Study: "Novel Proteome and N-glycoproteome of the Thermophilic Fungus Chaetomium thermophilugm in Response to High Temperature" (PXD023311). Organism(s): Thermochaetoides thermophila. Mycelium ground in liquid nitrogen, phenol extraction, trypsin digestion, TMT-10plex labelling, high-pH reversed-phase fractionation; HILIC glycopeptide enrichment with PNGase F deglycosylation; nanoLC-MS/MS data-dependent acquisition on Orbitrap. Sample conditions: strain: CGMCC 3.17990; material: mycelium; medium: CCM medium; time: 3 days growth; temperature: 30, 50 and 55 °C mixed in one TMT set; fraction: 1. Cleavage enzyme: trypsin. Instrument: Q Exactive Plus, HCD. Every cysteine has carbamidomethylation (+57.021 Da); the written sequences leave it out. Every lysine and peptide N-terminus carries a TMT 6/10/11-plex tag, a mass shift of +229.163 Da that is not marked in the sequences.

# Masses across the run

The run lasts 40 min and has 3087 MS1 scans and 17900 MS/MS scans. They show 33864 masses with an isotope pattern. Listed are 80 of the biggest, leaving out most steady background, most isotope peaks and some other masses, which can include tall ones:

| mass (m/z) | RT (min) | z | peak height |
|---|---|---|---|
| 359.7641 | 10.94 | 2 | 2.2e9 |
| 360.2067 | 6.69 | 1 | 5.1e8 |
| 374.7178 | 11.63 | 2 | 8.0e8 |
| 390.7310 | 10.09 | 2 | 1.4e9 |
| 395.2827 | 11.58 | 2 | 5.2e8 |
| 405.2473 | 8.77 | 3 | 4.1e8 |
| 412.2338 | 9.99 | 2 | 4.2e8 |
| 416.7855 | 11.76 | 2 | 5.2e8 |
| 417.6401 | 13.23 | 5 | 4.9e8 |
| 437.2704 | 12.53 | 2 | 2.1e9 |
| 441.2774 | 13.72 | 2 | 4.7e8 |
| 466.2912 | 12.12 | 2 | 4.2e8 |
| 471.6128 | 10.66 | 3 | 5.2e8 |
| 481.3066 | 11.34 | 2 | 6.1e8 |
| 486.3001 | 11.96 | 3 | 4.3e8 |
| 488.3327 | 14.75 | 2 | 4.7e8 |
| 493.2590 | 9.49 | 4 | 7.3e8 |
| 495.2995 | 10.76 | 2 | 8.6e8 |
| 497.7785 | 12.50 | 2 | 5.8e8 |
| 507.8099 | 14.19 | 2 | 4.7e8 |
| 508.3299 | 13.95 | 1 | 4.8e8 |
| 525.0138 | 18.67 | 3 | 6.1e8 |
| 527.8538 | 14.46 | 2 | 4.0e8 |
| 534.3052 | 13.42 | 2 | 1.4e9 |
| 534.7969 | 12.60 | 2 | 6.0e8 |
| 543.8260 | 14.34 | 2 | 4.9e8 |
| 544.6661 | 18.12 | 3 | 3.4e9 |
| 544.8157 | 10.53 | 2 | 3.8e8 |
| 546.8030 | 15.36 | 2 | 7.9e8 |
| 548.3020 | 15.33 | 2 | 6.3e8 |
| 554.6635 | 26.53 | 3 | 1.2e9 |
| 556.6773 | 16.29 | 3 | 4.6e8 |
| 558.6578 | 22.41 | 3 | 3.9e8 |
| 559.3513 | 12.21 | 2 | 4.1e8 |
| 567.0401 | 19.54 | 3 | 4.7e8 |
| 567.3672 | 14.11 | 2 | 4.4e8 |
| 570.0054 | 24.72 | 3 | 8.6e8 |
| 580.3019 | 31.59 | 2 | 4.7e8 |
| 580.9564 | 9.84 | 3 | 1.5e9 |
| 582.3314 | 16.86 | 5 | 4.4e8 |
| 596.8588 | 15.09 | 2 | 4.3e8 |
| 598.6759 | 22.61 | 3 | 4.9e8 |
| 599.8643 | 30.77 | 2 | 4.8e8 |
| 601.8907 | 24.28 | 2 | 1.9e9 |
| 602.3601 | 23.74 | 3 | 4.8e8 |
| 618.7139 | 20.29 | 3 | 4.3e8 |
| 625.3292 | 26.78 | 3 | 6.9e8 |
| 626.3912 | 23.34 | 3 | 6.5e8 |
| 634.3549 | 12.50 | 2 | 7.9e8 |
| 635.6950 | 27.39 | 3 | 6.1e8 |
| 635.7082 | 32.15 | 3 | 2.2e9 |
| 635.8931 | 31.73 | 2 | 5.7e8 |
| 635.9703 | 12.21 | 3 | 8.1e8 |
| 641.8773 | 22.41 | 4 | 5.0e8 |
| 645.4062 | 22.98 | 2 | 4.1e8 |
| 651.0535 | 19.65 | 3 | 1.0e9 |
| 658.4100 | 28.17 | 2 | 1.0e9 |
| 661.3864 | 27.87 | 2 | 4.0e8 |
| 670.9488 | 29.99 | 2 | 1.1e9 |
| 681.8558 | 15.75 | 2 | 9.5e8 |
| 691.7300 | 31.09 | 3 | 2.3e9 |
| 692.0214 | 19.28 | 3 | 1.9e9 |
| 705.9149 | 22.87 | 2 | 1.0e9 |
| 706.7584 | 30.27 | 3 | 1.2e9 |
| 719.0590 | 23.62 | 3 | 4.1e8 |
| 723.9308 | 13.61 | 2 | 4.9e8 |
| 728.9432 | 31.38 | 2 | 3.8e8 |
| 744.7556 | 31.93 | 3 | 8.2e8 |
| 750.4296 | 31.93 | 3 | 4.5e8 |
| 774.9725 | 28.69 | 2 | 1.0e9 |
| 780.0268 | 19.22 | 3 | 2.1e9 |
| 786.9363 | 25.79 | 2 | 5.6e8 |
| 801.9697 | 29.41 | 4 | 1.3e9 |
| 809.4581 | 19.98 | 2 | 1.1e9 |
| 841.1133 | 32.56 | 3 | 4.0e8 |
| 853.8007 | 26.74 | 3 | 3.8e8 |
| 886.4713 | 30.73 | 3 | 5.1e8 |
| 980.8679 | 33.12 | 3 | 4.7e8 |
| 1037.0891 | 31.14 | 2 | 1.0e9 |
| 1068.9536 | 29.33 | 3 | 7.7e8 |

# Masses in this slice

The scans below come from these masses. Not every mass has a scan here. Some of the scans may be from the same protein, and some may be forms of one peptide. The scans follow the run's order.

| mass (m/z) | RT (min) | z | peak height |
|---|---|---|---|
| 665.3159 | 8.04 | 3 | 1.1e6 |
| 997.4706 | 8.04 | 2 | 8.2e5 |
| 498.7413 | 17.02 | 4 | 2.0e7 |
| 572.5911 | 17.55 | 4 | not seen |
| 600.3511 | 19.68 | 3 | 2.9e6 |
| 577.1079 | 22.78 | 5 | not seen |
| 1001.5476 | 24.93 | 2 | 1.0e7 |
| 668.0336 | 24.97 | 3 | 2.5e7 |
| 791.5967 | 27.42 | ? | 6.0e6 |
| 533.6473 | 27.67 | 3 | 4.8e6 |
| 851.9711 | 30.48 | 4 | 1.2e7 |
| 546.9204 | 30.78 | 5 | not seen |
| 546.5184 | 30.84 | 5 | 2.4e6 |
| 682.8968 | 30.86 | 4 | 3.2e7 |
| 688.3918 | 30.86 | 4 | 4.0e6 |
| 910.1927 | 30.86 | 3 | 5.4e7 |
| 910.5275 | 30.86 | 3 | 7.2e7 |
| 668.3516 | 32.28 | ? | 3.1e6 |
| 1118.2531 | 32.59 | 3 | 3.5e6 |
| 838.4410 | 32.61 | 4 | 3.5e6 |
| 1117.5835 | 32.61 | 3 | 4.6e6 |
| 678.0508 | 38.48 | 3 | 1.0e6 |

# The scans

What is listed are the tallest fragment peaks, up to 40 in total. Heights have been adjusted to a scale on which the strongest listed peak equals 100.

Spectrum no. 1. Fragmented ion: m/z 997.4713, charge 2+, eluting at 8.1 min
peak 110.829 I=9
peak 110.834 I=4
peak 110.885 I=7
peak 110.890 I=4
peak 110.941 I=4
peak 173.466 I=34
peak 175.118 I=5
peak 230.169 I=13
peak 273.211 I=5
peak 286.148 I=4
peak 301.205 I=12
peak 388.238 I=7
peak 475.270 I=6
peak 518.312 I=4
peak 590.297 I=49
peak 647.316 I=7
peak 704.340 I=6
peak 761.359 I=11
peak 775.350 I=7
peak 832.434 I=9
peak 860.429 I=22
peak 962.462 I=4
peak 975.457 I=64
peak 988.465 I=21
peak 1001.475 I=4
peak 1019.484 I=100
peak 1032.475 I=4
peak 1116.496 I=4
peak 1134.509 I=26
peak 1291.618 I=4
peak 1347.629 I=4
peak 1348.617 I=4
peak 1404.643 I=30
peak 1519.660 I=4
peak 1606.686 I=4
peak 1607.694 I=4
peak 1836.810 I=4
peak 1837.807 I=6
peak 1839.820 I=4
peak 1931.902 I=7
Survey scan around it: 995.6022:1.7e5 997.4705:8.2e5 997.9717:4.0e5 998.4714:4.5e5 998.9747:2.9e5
Assigned peaks: y1 +R (175.118), y11 (962.462), y12 +G (1019.484), y13 +N(+0.98) (1134.509), y16 +GGV (1347.629), y17 +G (1404.643), y18 +D (1519.660), b1 +A (301.205), b2 +S (388.238), b3 +S (475.270), b4 +D (590.297), b5 +G (647.316), b6 +G (704.340), b7 +G (761.359), b8 +V (860.429), b9 +N(+0.98) (975.457), b10 +G (1032.475), y3-NH3 (286.148), y12-H2O (1001.475), y13-H2O (1116.496), a1 (273.211), a8 (832.434), parent-H2O++ (988.465), whole tag (230.169)
Ranking: {"ASSDGGGVN(+0.98)GSSSANAAAAGR": "high"}

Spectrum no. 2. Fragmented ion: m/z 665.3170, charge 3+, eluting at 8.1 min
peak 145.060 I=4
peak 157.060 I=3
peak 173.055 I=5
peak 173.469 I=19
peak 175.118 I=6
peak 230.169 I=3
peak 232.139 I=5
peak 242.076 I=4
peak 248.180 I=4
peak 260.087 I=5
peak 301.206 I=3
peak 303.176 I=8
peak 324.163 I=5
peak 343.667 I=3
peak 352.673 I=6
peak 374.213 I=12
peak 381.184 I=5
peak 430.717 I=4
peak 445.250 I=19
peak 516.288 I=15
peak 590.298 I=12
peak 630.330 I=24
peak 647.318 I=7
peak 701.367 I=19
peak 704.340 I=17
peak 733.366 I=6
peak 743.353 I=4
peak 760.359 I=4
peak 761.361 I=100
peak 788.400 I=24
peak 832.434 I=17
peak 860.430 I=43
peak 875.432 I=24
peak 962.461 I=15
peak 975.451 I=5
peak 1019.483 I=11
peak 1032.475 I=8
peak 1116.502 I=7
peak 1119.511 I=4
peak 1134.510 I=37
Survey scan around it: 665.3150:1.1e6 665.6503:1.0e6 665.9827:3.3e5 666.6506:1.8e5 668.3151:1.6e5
Same neutral mass as scan 1, in a different charge state and at about the same time. Recurring here: that scan's b7, b8, b9, b10, y1, y11, y12 and y13.
Assigned peaks: y1 +R (175.118), y2 +G (232.139), y3 +A (303.176), y4 +A (374.213), y5 +A (445.250), y6 +A (516.288), y7 +N (630.330), y8 +A (701.367), y9 +S (788.400), y10 +S (875.432), y11 +S (962.461), y12 +G (1019.483), y13 +N(+0.98) (1134.510), b1 +A (301.206), b4 +SSD (590.298), b5 +G (647.318), b6 +G (704.340), b7 +G (761.361), b8 +V (860.430), b9 +N(+0.98) (975.451), b10 +G (1032.475), b11 +S (1119.511), y13-H2O (1116.502), b7-H2O (743.353), a7 (733.366), a8 (832.434), int. GS (145.060), int. DG (173.055), int. SDG-H2O (242.076), int. SDG (260.087), whole tag (230.169)
Ranking: {"ASSDGGGVN(+0.98)GSSSANAAAAGR": "high"}

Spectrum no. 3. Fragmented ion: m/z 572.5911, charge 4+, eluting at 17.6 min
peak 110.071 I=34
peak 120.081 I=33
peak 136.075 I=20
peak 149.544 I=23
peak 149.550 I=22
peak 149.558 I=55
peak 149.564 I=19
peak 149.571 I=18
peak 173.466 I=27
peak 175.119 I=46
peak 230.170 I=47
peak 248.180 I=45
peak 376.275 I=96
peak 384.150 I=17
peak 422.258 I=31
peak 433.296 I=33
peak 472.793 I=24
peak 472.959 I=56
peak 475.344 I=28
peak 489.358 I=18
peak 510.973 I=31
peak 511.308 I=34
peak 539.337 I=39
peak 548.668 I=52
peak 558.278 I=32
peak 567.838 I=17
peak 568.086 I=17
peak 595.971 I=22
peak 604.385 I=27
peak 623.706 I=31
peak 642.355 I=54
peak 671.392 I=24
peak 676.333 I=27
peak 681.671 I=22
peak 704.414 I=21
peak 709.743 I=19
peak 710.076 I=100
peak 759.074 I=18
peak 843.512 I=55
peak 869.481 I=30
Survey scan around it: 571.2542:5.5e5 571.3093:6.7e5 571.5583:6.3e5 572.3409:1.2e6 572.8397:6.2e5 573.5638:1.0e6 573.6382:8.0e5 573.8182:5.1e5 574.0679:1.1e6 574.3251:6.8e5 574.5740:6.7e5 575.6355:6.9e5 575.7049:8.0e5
Assigned peaks: y1 +R (175.119), y5 (642.355), y7 +NI (869.481), y9++ +KD (671.392), b4++ (472.793), b6+++ +KD (472.959), b7+++ +N (510.973), b8+++ +I (548.668), b10+++ +PQ (623.706), b12+++ +LE (704.414), parent-NH3++++ (567.838), whole tag (230.170), b7+++ isotope (511.308), parent-NH3++++ isotope (568.086)
Ranking: {"EKLDKDNIPQLER picked at isotope +2": "high"}

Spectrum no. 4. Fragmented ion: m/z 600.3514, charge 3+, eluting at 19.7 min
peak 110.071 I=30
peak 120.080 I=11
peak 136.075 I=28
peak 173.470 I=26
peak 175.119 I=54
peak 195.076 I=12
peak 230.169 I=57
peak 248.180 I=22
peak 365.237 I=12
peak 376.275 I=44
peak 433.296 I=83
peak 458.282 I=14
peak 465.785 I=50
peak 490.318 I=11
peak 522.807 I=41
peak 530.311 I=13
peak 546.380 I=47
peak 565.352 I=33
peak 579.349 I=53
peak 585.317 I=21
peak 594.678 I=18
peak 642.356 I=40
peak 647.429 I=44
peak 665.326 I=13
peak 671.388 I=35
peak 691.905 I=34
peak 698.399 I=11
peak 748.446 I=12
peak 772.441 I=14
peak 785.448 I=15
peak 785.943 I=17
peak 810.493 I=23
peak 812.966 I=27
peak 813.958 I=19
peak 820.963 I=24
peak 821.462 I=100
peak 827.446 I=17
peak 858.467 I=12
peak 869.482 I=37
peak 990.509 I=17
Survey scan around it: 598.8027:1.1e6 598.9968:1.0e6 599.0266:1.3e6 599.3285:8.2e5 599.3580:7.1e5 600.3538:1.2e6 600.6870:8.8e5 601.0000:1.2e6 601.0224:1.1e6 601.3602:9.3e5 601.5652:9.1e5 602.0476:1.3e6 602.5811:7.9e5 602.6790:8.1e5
Assigned peaks: y1 +R (175.119), y5 (642.356), y7 +NI (869.482), y9++ +KD (671.388), b2 +LD (458.282), b4++ +KD (465.785), b5++ +N (522.807), b6++ +I (579.349), b8++ +PQ (691.905), b9++ +L (748.446), b10++ +E (812.966), parent-NH3+++ (594.678), whole tag (230.169)
Ranking: {"LDKDNIPQLER": "high"}

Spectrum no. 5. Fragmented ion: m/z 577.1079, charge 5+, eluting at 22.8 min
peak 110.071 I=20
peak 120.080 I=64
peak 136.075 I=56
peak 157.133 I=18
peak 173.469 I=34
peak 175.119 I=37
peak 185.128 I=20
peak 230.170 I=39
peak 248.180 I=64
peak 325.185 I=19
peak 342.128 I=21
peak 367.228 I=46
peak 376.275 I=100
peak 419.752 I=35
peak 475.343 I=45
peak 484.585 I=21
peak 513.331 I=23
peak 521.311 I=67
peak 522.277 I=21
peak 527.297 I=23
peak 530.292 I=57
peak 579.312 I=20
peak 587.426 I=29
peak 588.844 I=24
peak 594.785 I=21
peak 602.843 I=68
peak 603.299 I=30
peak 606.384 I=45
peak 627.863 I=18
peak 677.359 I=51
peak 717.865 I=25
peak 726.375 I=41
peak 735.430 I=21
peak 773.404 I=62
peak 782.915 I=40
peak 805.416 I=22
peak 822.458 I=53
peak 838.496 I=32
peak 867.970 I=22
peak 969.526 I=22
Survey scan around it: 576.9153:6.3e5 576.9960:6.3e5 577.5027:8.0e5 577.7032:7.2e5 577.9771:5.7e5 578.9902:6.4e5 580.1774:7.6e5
Assigned peaks: y1 +K (376.275), y2 +H (513.331), y5 +PDL (838.496), y5++ (419.752), y7++ +NT (527.297), y10++ +DPW (726.375), y10+++ (484.585), b1 +K (587.426), b5++ (521.311), b6++ +Y (602.843), b9++ +PED (773.404), y10-NH3++ (717.865), int. PED (342.128), immonium H (110.071), immonium Y (136.075), whole tag (230.170)
Ranking: {"KPPMEYPEDPWNTPDLHK": "high"}

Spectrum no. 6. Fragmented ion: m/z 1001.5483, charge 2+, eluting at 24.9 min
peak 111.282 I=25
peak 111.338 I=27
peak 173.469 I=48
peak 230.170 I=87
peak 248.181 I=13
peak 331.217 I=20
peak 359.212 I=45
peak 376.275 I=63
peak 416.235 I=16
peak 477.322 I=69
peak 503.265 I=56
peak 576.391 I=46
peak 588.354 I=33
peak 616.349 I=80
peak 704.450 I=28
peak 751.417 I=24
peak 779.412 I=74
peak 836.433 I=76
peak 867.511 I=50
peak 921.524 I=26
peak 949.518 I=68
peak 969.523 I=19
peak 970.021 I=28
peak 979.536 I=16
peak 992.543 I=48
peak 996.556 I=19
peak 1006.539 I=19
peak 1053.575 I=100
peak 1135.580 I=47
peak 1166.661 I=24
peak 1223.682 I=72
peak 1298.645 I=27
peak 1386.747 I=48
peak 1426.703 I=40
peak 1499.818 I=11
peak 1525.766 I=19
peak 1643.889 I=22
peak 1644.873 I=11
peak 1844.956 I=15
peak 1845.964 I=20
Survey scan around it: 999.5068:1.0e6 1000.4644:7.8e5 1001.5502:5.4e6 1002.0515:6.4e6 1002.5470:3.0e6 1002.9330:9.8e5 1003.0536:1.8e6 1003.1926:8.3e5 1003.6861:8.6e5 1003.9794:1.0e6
Assigned peaks: y1 +K (376.275), y2 +T (477.322), y3 +V (576.391), y4 +Q (704.450), y5 +Y (867.511), y6 +E (996.556), y7 +G (1053.575), y8 +I (1166.661), y9 +G (1223.682), y10 +Y (1386.747), y11 +L (1499.818), y13 +GS (1643.889), b1 +E (359.212), b2 +G (416.235), b3 +S (503.265), b4 +L (616.349), b5 +Y (779.412), b6 +G (836.433), b7 +I (949.518), b8 +G (1006.539), b9 +E (1135.580), b10 +Y (1298.645), b11 +Q (1426.703), b12 +V (1525.766), y6-NH3 (979.536), a1 (331.217), a4 (588.354), a5 (751.417), a7 (921.524), parent-H2O++ (992.543), whole tag (230.170)
Ranking: {"EGSLYGIGEYQVTK": "high"}

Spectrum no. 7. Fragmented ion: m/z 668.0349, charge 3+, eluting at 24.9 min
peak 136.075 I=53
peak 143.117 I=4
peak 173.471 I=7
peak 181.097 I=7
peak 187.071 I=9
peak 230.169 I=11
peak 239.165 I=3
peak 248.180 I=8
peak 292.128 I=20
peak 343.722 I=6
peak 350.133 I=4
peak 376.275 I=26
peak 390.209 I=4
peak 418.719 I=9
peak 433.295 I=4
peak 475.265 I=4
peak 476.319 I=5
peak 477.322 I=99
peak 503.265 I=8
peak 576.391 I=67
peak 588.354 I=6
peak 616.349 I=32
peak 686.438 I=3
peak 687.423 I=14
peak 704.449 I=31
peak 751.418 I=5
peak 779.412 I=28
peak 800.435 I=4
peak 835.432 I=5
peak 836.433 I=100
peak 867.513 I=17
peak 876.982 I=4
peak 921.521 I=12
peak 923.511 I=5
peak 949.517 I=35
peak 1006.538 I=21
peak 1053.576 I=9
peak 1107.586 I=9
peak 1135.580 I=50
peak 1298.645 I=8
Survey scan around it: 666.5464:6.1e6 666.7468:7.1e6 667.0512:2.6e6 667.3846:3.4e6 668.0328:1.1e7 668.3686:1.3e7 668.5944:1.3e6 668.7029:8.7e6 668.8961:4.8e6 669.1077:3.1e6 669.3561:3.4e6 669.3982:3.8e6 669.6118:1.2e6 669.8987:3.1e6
Same neutral mass as scan 6, in a different charge state and at about the same time. Recurring here: that scan's b9, b10, y1, y2, y3, y4, y5 and y7.
Assigned peaks: y1 +K (376.275), y2 +T (477.322), y2++ (239.165), y3 +V (576.391), y4 +Q (704.449), y5 +Y (867.513), y7 +GE (1053.576), b3 +EGS (503.265), b4 +L (616.349), b5 +Y (779.412), b6 +G (836.433), b7 +I (949.517), b8 +G (1006.538), b9 +E (1135.580), b10 +Y (1298.645), y4-H2O (686.438), y4-NH3 (687.423), y4-H2O++ (343.722), a4 (588.354), a5 (751.418), a7 (921.521), a9 (1107.586), int. GE (187.071), int. YQ (292.128), int. GEY (350.133), immonium Y (136.075), whole tag (230.169)
Ranking: {"EGSLYGIGEYQVTK": "high"}

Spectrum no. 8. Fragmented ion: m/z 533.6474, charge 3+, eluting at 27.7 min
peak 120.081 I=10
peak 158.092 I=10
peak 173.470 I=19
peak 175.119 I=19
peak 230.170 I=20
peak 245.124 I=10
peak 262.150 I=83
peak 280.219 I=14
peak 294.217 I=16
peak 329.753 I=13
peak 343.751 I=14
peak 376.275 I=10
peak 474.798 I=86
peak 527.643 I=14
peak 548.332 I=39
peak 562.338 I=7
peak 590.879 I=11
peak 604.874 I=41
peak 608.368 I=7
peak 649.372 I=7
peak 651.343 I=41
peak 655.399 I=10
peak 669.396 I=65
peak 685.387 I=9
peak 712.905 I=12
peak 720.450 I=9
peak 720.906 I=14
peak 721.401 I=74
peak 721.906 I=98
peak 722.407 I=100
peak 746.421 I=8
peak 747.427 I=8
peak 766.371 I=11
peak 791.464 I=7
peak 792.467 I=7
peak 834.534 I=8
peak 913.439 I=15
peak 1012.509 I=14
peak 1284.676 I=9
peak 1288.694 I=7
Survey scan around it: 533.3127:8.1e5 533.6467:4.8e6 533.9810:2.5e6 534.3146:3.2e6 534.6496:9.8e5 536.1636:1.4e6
Assigned peaks: y1 +R (175.119), y2 +S (262.150), y5 +FLE (651.343), y6 +D (766.371), y7 +F (913.439), y8 +V (1012.509), b1++ +K (294.217), b2++ +V (343.751), b4++ +FD (474.798), b5++ +F (548.332), b6++ +L (604.874), b7++ +E (669.396), b8++ +S (712.905), y1-NH3 (158.092), y2-NH3 (245.124), parent-H2O+++ (527.643), immonium F (120.081), whole tag (230.170)
Ranking: {"KVFDFLESR": "high"}

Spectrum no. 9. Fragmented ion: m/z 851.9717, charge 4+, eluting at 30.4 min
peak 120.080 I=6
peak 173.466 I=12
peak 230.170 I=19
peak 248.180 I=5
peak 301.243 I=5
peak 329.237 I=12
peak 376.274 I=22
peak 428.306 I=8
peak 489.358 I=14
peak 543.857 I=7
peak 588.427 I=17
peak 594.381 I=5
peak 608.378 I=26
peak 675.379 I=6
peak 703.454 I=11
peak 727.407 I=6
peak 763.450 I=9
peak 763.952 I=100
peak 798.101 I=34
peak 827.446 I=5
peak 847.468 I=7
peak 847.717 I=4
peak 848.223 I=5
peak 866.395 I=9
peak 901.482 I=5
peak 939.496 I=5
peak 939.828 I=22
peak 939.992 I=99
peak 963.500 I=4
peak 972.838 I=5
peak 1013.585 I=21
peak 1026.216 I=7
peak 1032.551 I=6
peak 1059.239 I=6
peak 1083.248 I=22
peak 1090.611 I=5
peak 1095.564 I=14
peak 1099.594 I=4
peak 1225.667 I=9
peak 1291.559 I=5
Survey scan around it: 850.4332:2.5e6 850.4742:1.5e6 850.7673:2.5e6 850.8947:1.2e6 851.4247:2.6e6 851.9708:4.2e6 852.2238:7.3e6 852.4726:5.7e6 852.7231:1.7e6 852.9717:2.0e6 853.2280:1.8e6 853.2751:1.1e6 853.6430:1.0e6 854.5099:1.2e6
Assigned peaks: y1 +K (376.274), y2 +I (489.358), y3 +V (588.427), y4 +D (703.454), y6 +YF (1013.585), y8 +PD (1225.667), y14++ (939.992), y17++ +PVD (1095.564), y23+++ (1026.216), b1 +V (329.237), b2 +V (428.306), b6++ (543.857), b7++ +E (608.378), b10++ +PVD (763.952), b14+++ (675.379), b16++ +GV (1090.611), b16+++ (727.407), b18+++ +PD (798.101), b20+++ +YF (901.482), b21+++ +D (939.828), b22+++ +V (972.838), b15-NH3++ (1032.551), a1 (301.243), parent-H2O++++ (847.468), parent-NH3++++ (847.717), immonium F (120.080), whole tag (230.170)
Ranking: {"VVGPFKEPVDPERDGVPDYFDVIK": "high"}

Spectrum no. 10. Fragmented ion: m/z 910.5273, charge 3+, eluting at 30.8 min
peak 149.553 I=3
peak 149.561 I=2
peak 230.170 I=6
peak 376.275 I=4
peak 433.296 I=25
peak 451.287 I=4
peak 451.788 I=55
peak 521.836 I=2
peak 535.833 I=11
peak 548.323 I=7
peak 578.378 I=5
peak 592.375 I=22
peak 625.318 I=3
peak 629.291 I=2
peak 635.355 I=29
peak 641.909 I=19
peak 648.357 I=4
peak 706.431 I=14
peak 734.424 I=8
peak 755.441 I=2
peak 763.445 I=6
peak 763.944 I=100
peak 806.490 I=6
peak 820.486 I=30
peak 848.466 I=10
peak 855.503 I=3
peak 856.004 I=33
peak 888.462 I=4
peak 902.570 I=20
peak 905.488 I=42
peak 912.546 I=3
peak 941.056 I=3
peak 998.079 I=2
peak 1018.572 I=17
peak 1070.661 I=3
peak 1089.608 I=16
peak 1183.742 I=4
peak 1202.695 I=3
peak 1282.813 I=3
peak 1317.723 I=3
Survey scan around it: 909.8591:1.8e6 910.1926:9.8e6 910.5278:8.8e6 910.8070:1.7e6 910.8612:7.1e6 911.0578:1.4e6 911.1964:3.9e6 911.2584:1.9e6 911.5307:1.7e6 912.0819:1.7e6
Assigned peaks: y1 +K (376.275), y2 +G (433.296), y3 +D (548.323), y4 +S (635.355), y5 +V (734.424), y6 +N (848.466), y7 +G (905.488), y8 +L (1018.572), y9 +A (1089.608), y10 +I (1202.695), y11 +D (1317.723), b4 (902.570), b4++ (451.788), b6 +PA (1070.661), b6++ (535.833), b7 +L (1183.742), b7++ (592.375), b8 +V (1282.813), b8++ (641.909), b9++ +E (706.431), b10++ +D (763.944), b11++ +I (820.486), b12++ +A (856.004), b13++ +L (912.546), b14++ +G (941.056), b15++ +N (998.079), y7-NH3 (888.462), int. PALVED (625.318), whole tag (230.170)
Ranking: {"SKLDPALVEDIALGNVSDGK picked at isotope +1": "high"}

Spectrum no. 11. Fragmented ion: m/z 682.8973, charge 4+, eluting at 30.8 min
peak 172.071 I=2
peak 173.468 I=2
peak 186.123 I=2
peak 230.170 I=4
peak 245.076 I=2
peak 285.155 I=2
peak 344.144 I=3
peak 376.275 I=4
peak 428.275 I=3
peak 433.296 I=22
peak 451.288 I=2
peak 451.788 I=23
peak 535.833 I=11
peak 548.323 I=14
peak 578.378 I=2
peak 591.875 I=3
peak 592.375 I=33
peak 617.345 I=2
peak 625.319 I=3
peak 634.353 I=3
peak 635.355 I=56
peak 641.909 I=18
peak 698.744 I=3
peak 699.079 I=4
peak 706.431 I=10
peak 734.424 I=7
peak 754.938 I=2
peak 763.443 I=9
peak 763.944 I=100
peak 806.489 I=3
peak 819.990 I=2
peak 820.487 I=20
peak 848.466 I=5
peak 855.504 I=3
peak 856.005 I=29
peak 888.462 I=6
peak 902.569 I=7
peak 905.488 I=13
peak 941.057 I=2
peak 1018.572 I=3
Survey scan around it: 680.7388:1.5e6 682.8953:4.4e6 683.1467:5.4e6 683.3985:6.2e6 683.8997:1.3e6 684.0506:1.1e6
Assigned peaks: y1 +K (376.275), y2 +G (433.296), y3 +D (548.323), y4 +S (635.355), y5 +V (734.424), y6 +N (848.466), y7 +G (905.488), y8 +L (1018.572), b4 (902.569), b4++ (451.788), b6++ +PA (535.833), b7++ +L (592.375), b8++ +V (641.909), b9++ +E (706.431), b10++ +D (763.944), b11++ +I (820.487), b12++ +A (856.005), b14++ +LG (941.057), y4-H2O (617.345), y7-NH3 (888.462), b10-H2O++ (754.938), int. GN (172.071), int. ED (245.076), int. LGN (285.155), int. VED (344.144), int. PALVED (625.319), whole tag (230.170)
Ranking: {"SKLDPALVEDIALGNVSDGK": "high"}

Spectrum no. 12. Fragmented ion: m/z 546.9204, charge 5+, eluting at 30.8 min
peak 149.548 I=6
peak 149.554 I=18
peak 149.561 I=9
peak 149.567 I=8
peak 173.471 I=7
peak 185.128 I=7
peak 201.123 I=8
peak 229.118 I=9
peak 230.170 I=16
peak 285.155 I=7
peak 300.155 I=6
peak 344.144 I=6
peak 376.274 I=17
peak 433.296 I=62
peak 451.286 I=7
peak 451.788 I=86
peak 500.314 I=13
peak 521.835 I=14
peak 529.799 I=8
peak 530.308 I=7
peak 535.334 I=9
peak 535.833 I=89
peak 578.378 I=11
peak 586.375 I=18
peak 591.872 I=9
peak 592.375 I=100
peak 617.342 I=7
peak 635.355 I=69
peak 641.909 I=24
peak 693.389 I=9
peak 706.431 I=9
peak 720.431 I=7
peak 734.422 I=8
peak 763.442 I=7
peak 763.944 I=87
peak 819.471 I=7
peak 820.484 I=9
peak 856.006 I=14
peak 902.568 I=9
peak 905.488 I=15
Assigned peaks: y1 +K (376.274), y2 +G (433.296), y4 +SD (635.355), y5 +V (734.422), y7 +GN (905.488), b4 (902.568), b4++ (451.788), b5++ +P (500.314), b6++ +A (535.833), b7++ +L (592.375), b8++ +V (641.909), b9++ +E (706.431), b10++ +D (763.944), b11++ +I (820.484), b12++ +A (856.006), y3-H2O (530.308), y4-H2O (617.342), int. AL (185.128), int. LD-CO (201.123), int. LD (229.118), int. LGN (285.155), int. DIA (300.155), int. VED (344.144), int. KLD (586.375), whole tag (230.170)
Ranking: {"SKLDPALVEDIALGNVSDGK picked at isotope +2": "high"}

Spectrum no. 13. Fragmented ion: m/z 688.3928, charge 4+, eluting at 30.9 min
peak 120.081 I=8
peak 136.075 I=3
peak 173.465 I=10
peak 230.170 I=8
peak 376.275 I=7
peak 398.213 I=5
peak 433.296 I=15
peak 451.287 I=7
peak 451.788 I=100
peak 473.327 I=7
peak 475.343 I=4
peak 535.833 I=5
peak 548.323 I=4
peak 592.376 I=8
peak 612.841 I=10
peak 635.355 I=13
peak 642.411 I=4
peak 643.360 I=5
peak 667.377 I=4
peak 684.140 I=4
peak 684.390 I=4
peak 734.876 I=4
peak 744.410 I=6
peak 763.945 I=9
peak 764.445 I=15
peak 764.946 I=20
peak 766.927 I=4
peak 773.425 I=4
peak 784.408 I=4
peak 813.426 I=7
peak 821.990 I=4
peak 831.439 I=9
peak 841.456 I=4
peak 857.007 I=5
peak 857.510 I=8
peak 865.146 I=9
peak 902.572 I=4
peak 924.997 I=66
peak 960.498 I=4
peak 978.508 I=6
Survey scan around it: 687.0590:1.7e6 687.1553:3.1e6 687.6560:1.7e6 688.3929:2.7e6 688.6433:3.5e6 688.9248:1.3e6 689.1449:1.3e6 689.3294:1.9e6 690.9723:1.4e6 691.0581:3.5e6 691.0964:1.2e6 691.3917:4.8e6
Assigned peaks: none
Ranking: no peptide assigned

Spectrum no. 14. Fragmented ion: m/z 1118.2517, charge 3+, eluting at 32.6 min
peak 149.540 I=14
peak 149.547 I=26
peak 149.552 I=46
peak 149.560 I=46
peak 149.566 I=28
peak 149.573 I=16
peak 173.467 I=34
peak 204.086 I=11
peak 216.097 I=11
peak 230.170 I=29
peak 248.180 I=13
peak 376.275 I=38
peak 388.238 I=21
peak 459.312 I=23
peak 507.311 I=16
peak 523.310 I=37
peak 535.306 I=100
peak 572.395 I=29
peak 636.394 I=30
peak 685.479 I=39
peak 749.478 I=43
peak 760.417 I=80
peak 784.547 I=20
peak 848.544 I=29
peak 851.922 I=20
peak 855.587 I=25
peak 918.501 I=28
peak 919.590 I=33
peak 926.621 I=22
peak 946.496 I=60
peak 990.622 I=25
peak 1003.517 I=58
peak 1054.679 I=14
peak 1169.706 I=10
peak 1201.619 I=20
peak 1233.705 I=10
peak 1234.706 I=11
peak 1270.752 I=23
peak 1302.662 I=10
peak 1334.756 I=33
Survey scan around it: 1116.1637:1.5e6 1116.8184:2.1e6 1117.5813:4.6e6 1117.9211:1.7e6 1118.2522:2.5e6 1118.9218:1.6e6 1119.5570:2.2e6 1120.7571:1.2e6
Assigned peaks: y1 +K (376.275), y2 +M(+15.99) (523.310), y3 +L (636.394), y4 +L (749.478), y5 +V (848.544), y6 +A (919.590), y7 +A (990.622), y10 +DGA (1233.705), y11 +T (1334.756), b2 +SA (388.238), b3 +F (535.306), b5 +PQ (760.417), b6 +W (946.496), b7 +G (1003.517), b9 +PT (1201.619), b10 +T (1302.662), y2-CH4SO (459.312), y3-CH4SO (572.395), y4-CH4SO (685.479), y5-CH4SO (784.547), y6-CH4SO (855.587), y7-CH4SO (926.621), y9-CH4SO (1054.679), y10-CH4SO (1169.706), y11-CH4SO (1270.752), a3 (507.311), a6 (918.501), int. SQ (216.097), whole tag (230.170), y10 isotope (1234.706)
Ranking: {"SAFPQWGPTTTGGNASQVTDGAAAVLLM(+15.99)K picked at isotope +2": "fairly high"}

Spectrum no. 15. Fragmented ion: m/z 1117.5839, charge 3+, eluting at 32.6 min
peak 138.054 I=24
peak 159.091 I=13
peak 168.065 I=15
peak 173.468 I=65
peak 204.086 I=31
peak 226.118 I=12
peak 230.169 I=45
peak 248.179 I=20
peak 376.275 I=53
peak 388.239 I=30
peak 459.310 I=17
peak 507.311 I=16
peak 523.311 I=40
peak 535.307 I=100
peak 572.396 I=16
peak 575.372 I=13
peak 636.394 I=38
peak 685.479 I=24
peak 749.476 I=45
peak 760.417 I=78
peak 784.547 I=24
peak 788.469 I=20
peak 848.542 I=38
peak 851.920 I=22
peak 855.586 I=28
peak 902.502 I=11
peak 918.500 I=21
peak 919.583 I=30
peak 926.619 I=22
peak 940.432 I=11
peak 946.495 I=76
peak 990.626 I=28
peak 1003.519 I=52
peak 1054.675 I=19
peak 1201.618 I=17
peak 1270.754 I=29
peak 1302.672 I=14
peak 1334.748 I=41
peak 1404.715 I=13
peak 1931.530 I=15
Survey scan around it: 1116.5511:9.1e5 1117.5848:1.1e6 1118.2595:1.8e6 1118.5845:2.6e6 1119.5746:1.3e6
Assigned peaks: y1 +K (376.275), y2 +M(+15.99) (523.311), y3 +L (636.394), y4 +L (749.476), y5 +V (848.542), y6 +A (919.583), y7 +A (990.626), y11 (1334.748), b2 +SA (388.239), b3 +F (535.307), b5 +PQ (760.417), b6 +W (946.495), b7 +G (1003.519), b9 +PT (1201.618), b10 +T (1302.672), y2-CH4SO (459.310), y3-CH4SO (572.396), y4-CH4SO (685.479), y5-CH4SO (784.547), y6-CH4SO (855.586), y7-CH4SO (926.619), y9-CH4SO (1054.675), y11-CH4SO (1270.754), a3 (507.311), a6 (918.500), int. PQ (226.118), immonium W (159.091), whole tag (230.169)
Ranking: {"SAFPQWGPTTTGGNASQVTDGAAAVLLM(+15.99)K": "high"}

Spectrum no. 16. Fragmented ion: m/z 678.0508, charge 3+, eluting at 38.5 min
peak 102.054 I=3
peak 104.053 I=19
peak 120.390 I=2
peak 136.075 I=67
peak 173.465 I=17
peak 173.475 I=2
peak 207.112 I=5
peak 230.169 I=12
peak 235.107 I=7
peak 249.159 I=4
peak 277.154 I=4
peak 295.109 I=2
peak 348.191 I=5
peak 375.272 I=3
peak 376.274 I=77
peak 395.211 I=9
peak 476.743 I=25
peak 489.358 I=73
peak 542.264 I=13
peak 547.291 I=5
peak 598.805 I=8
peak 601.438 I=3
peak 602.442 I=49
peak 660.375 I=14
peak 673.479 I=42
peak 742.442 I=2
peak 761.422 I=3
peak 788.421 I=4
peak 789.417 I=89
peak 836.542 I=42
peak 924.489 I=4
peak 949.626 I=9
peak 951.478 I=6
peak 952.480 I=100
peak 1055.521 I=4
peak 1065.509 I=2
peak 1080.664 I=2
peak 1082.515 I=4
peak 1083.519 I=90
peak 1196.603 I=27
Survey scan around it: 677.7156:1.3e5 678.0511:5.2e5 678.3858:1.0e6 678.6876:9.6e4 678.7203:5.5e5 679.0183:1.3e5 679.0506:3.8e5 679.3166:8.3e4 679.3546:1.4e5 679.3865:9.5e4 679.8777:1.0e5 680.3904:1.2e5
Assigned peaks: y1 +K (376.274), y2 +L (489.358), y3 +L (602.442), y4 +A (673.479), y5 +Y (836.542), y6 +I (949.626), y7 +M (1080.664), b3 +DTT (547.291), b4 +L (660.375), b5 +E (789.417), b6 +Y (952.480), b7 +M (1083.519), b8 +I (1196.603), b7-H2O (1065.509), a5 (761.422), a6 (924.489), a7 (1055.521), int. YA-CO (207.112), int. YA (235.107), int. IY-CO (249.159), int. IY (277.154), int. YM (295.109), int. IYA (348.191), immonium E (102.054), immonium M (104.053), immonium Y (136.075), whole tag (230.169)
Ranking: {"DTTLEYMIYALLK": "high"}

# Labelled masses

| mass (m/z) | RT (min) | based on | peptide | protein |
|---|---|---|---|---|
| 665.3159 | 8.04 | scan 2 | ASSDGGGVN(+0.98)GSSSANAAAAGR | Bromo domain-containing protein (G0S8N9) |
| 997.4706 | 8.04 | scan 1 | ASSDGGGVN(+0.98)GSSSANAAAAGR | Bromo domain-containing protein (G0S8N9) |
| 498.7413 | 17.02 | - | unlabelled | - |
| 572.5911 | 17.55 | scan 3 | EKLDKDNIPQLER picked at isotope +2 | Sorting nexin MVP1 (G0SFU7) |
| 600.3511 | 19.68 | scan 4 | LDKDNIPQLER | Sorting nexin MVP1 (G0SFU7) |
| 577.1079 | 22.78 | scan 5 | KPPMEYPEDPWNTPDLHK | Sorting nexin MVP1 (G0SFU7) |
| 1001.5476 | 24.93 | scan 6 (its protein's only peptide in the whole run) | EGSLYGIGEYQVTK | Succinate-semialdehyde dehydrogenase (G0SHV5) (rests on one peptide) |
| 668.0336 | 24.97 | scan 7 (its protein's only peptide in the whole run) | EGSLYGIGEYQVTK | Succinate-semialdehyde dehydrogenase (G0SHV5) (rests on one peptide) |
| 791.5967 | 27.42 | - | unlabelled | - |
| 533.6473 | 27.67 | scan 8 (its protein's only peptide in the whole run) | KVFDFLESR | Guanylate kinase-like domain-containing protein (G0SFN8) (rests on one peptide) |
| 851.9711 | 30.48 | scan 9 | VVGPFKEPVDPERDGVPDYFDVIK | Bromo domain-containing protein (G0S8N9) |
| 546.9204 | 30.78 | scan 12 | SKLDPALVEDIALGNVSDGK picked at isotope +2 | 3-ketoacyl-CoA thiolase-like protein (G0SG18) |
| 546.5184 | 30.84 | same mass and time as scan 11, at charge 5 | SKLDPALVEDIALGNVSDGK | 3-ketoacyl-CoA thiolase-like protein (G0SG18) |
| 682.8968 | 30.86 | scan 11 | SKLDPALVEDIALGNVSDGK | 3-ketoacyl-CoA thiolase-like protein (G0SG18) |
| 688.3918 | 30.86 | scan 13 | unlabelled | - |
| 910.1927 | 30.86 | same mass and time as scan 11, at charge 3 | SKLDPALVEDIALGNVSDGK | 3-ketoacyl-CoA thiolase-like protein (G0SG18) |
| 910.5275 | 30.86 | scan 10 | SKLDPALVEDIALGNVSDGK picked at isotope +1 | 3-ketoacyl-CoA thiolase-like protein (G0SG18) |
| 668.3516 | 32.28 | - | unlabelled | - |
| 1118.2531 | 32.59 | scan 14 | SAFPQWGPTTTGGNASQVTDGAAAVLLM(+15.99)K picked at isotope +2 | 3-ketoacyl-CoA thiolase-like protein (G0SG18) |
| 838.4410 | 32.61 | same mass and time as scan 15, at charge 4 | SAFPQWGPTTTGGNASQVTDGAAAVLLM(+15.99)K | 3-ketoacyl-CoA thiolase-like protein (G0SG18) |
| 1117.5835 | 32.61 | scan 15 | SAFPQWGPTTTGGNASQVTDGAAAVLLM(+15.99)K | 3-ketoacyl-CoA thiolase-like protein (G0SG18) |
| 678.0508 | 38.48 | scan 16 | DTTLEYMIYALLK | 3-ketoacyl-CoA thiolase-like protein (G0SG18) |

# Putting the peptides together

- Scans 1, 2 and 9: 2 peptides of Bromo domain-containing protein (CTHT_0038800, G0S8N9, Chaetomium thermophilum). These scans cover residues 263-283 and 343-366 of its 441 residues.
- Scans 3, 4 and 5: 3 peptides of Sorting nexin MVP1 (CTHT_0072190, G0SFU7, Chaetomium thermophilum). These scans cover residues 216-233 and 608-620 of its 723 residues.
- Scans 10, 11, 12, 14, 15 and 16: 3 peptides of 3-ketoacyl-CoA thiolase-like protein (CTHT_0064710, G0SG18, Chaetomium thermophilum). These scans cover residues 50-62, 68-87 and 254-282 of its 415 residues.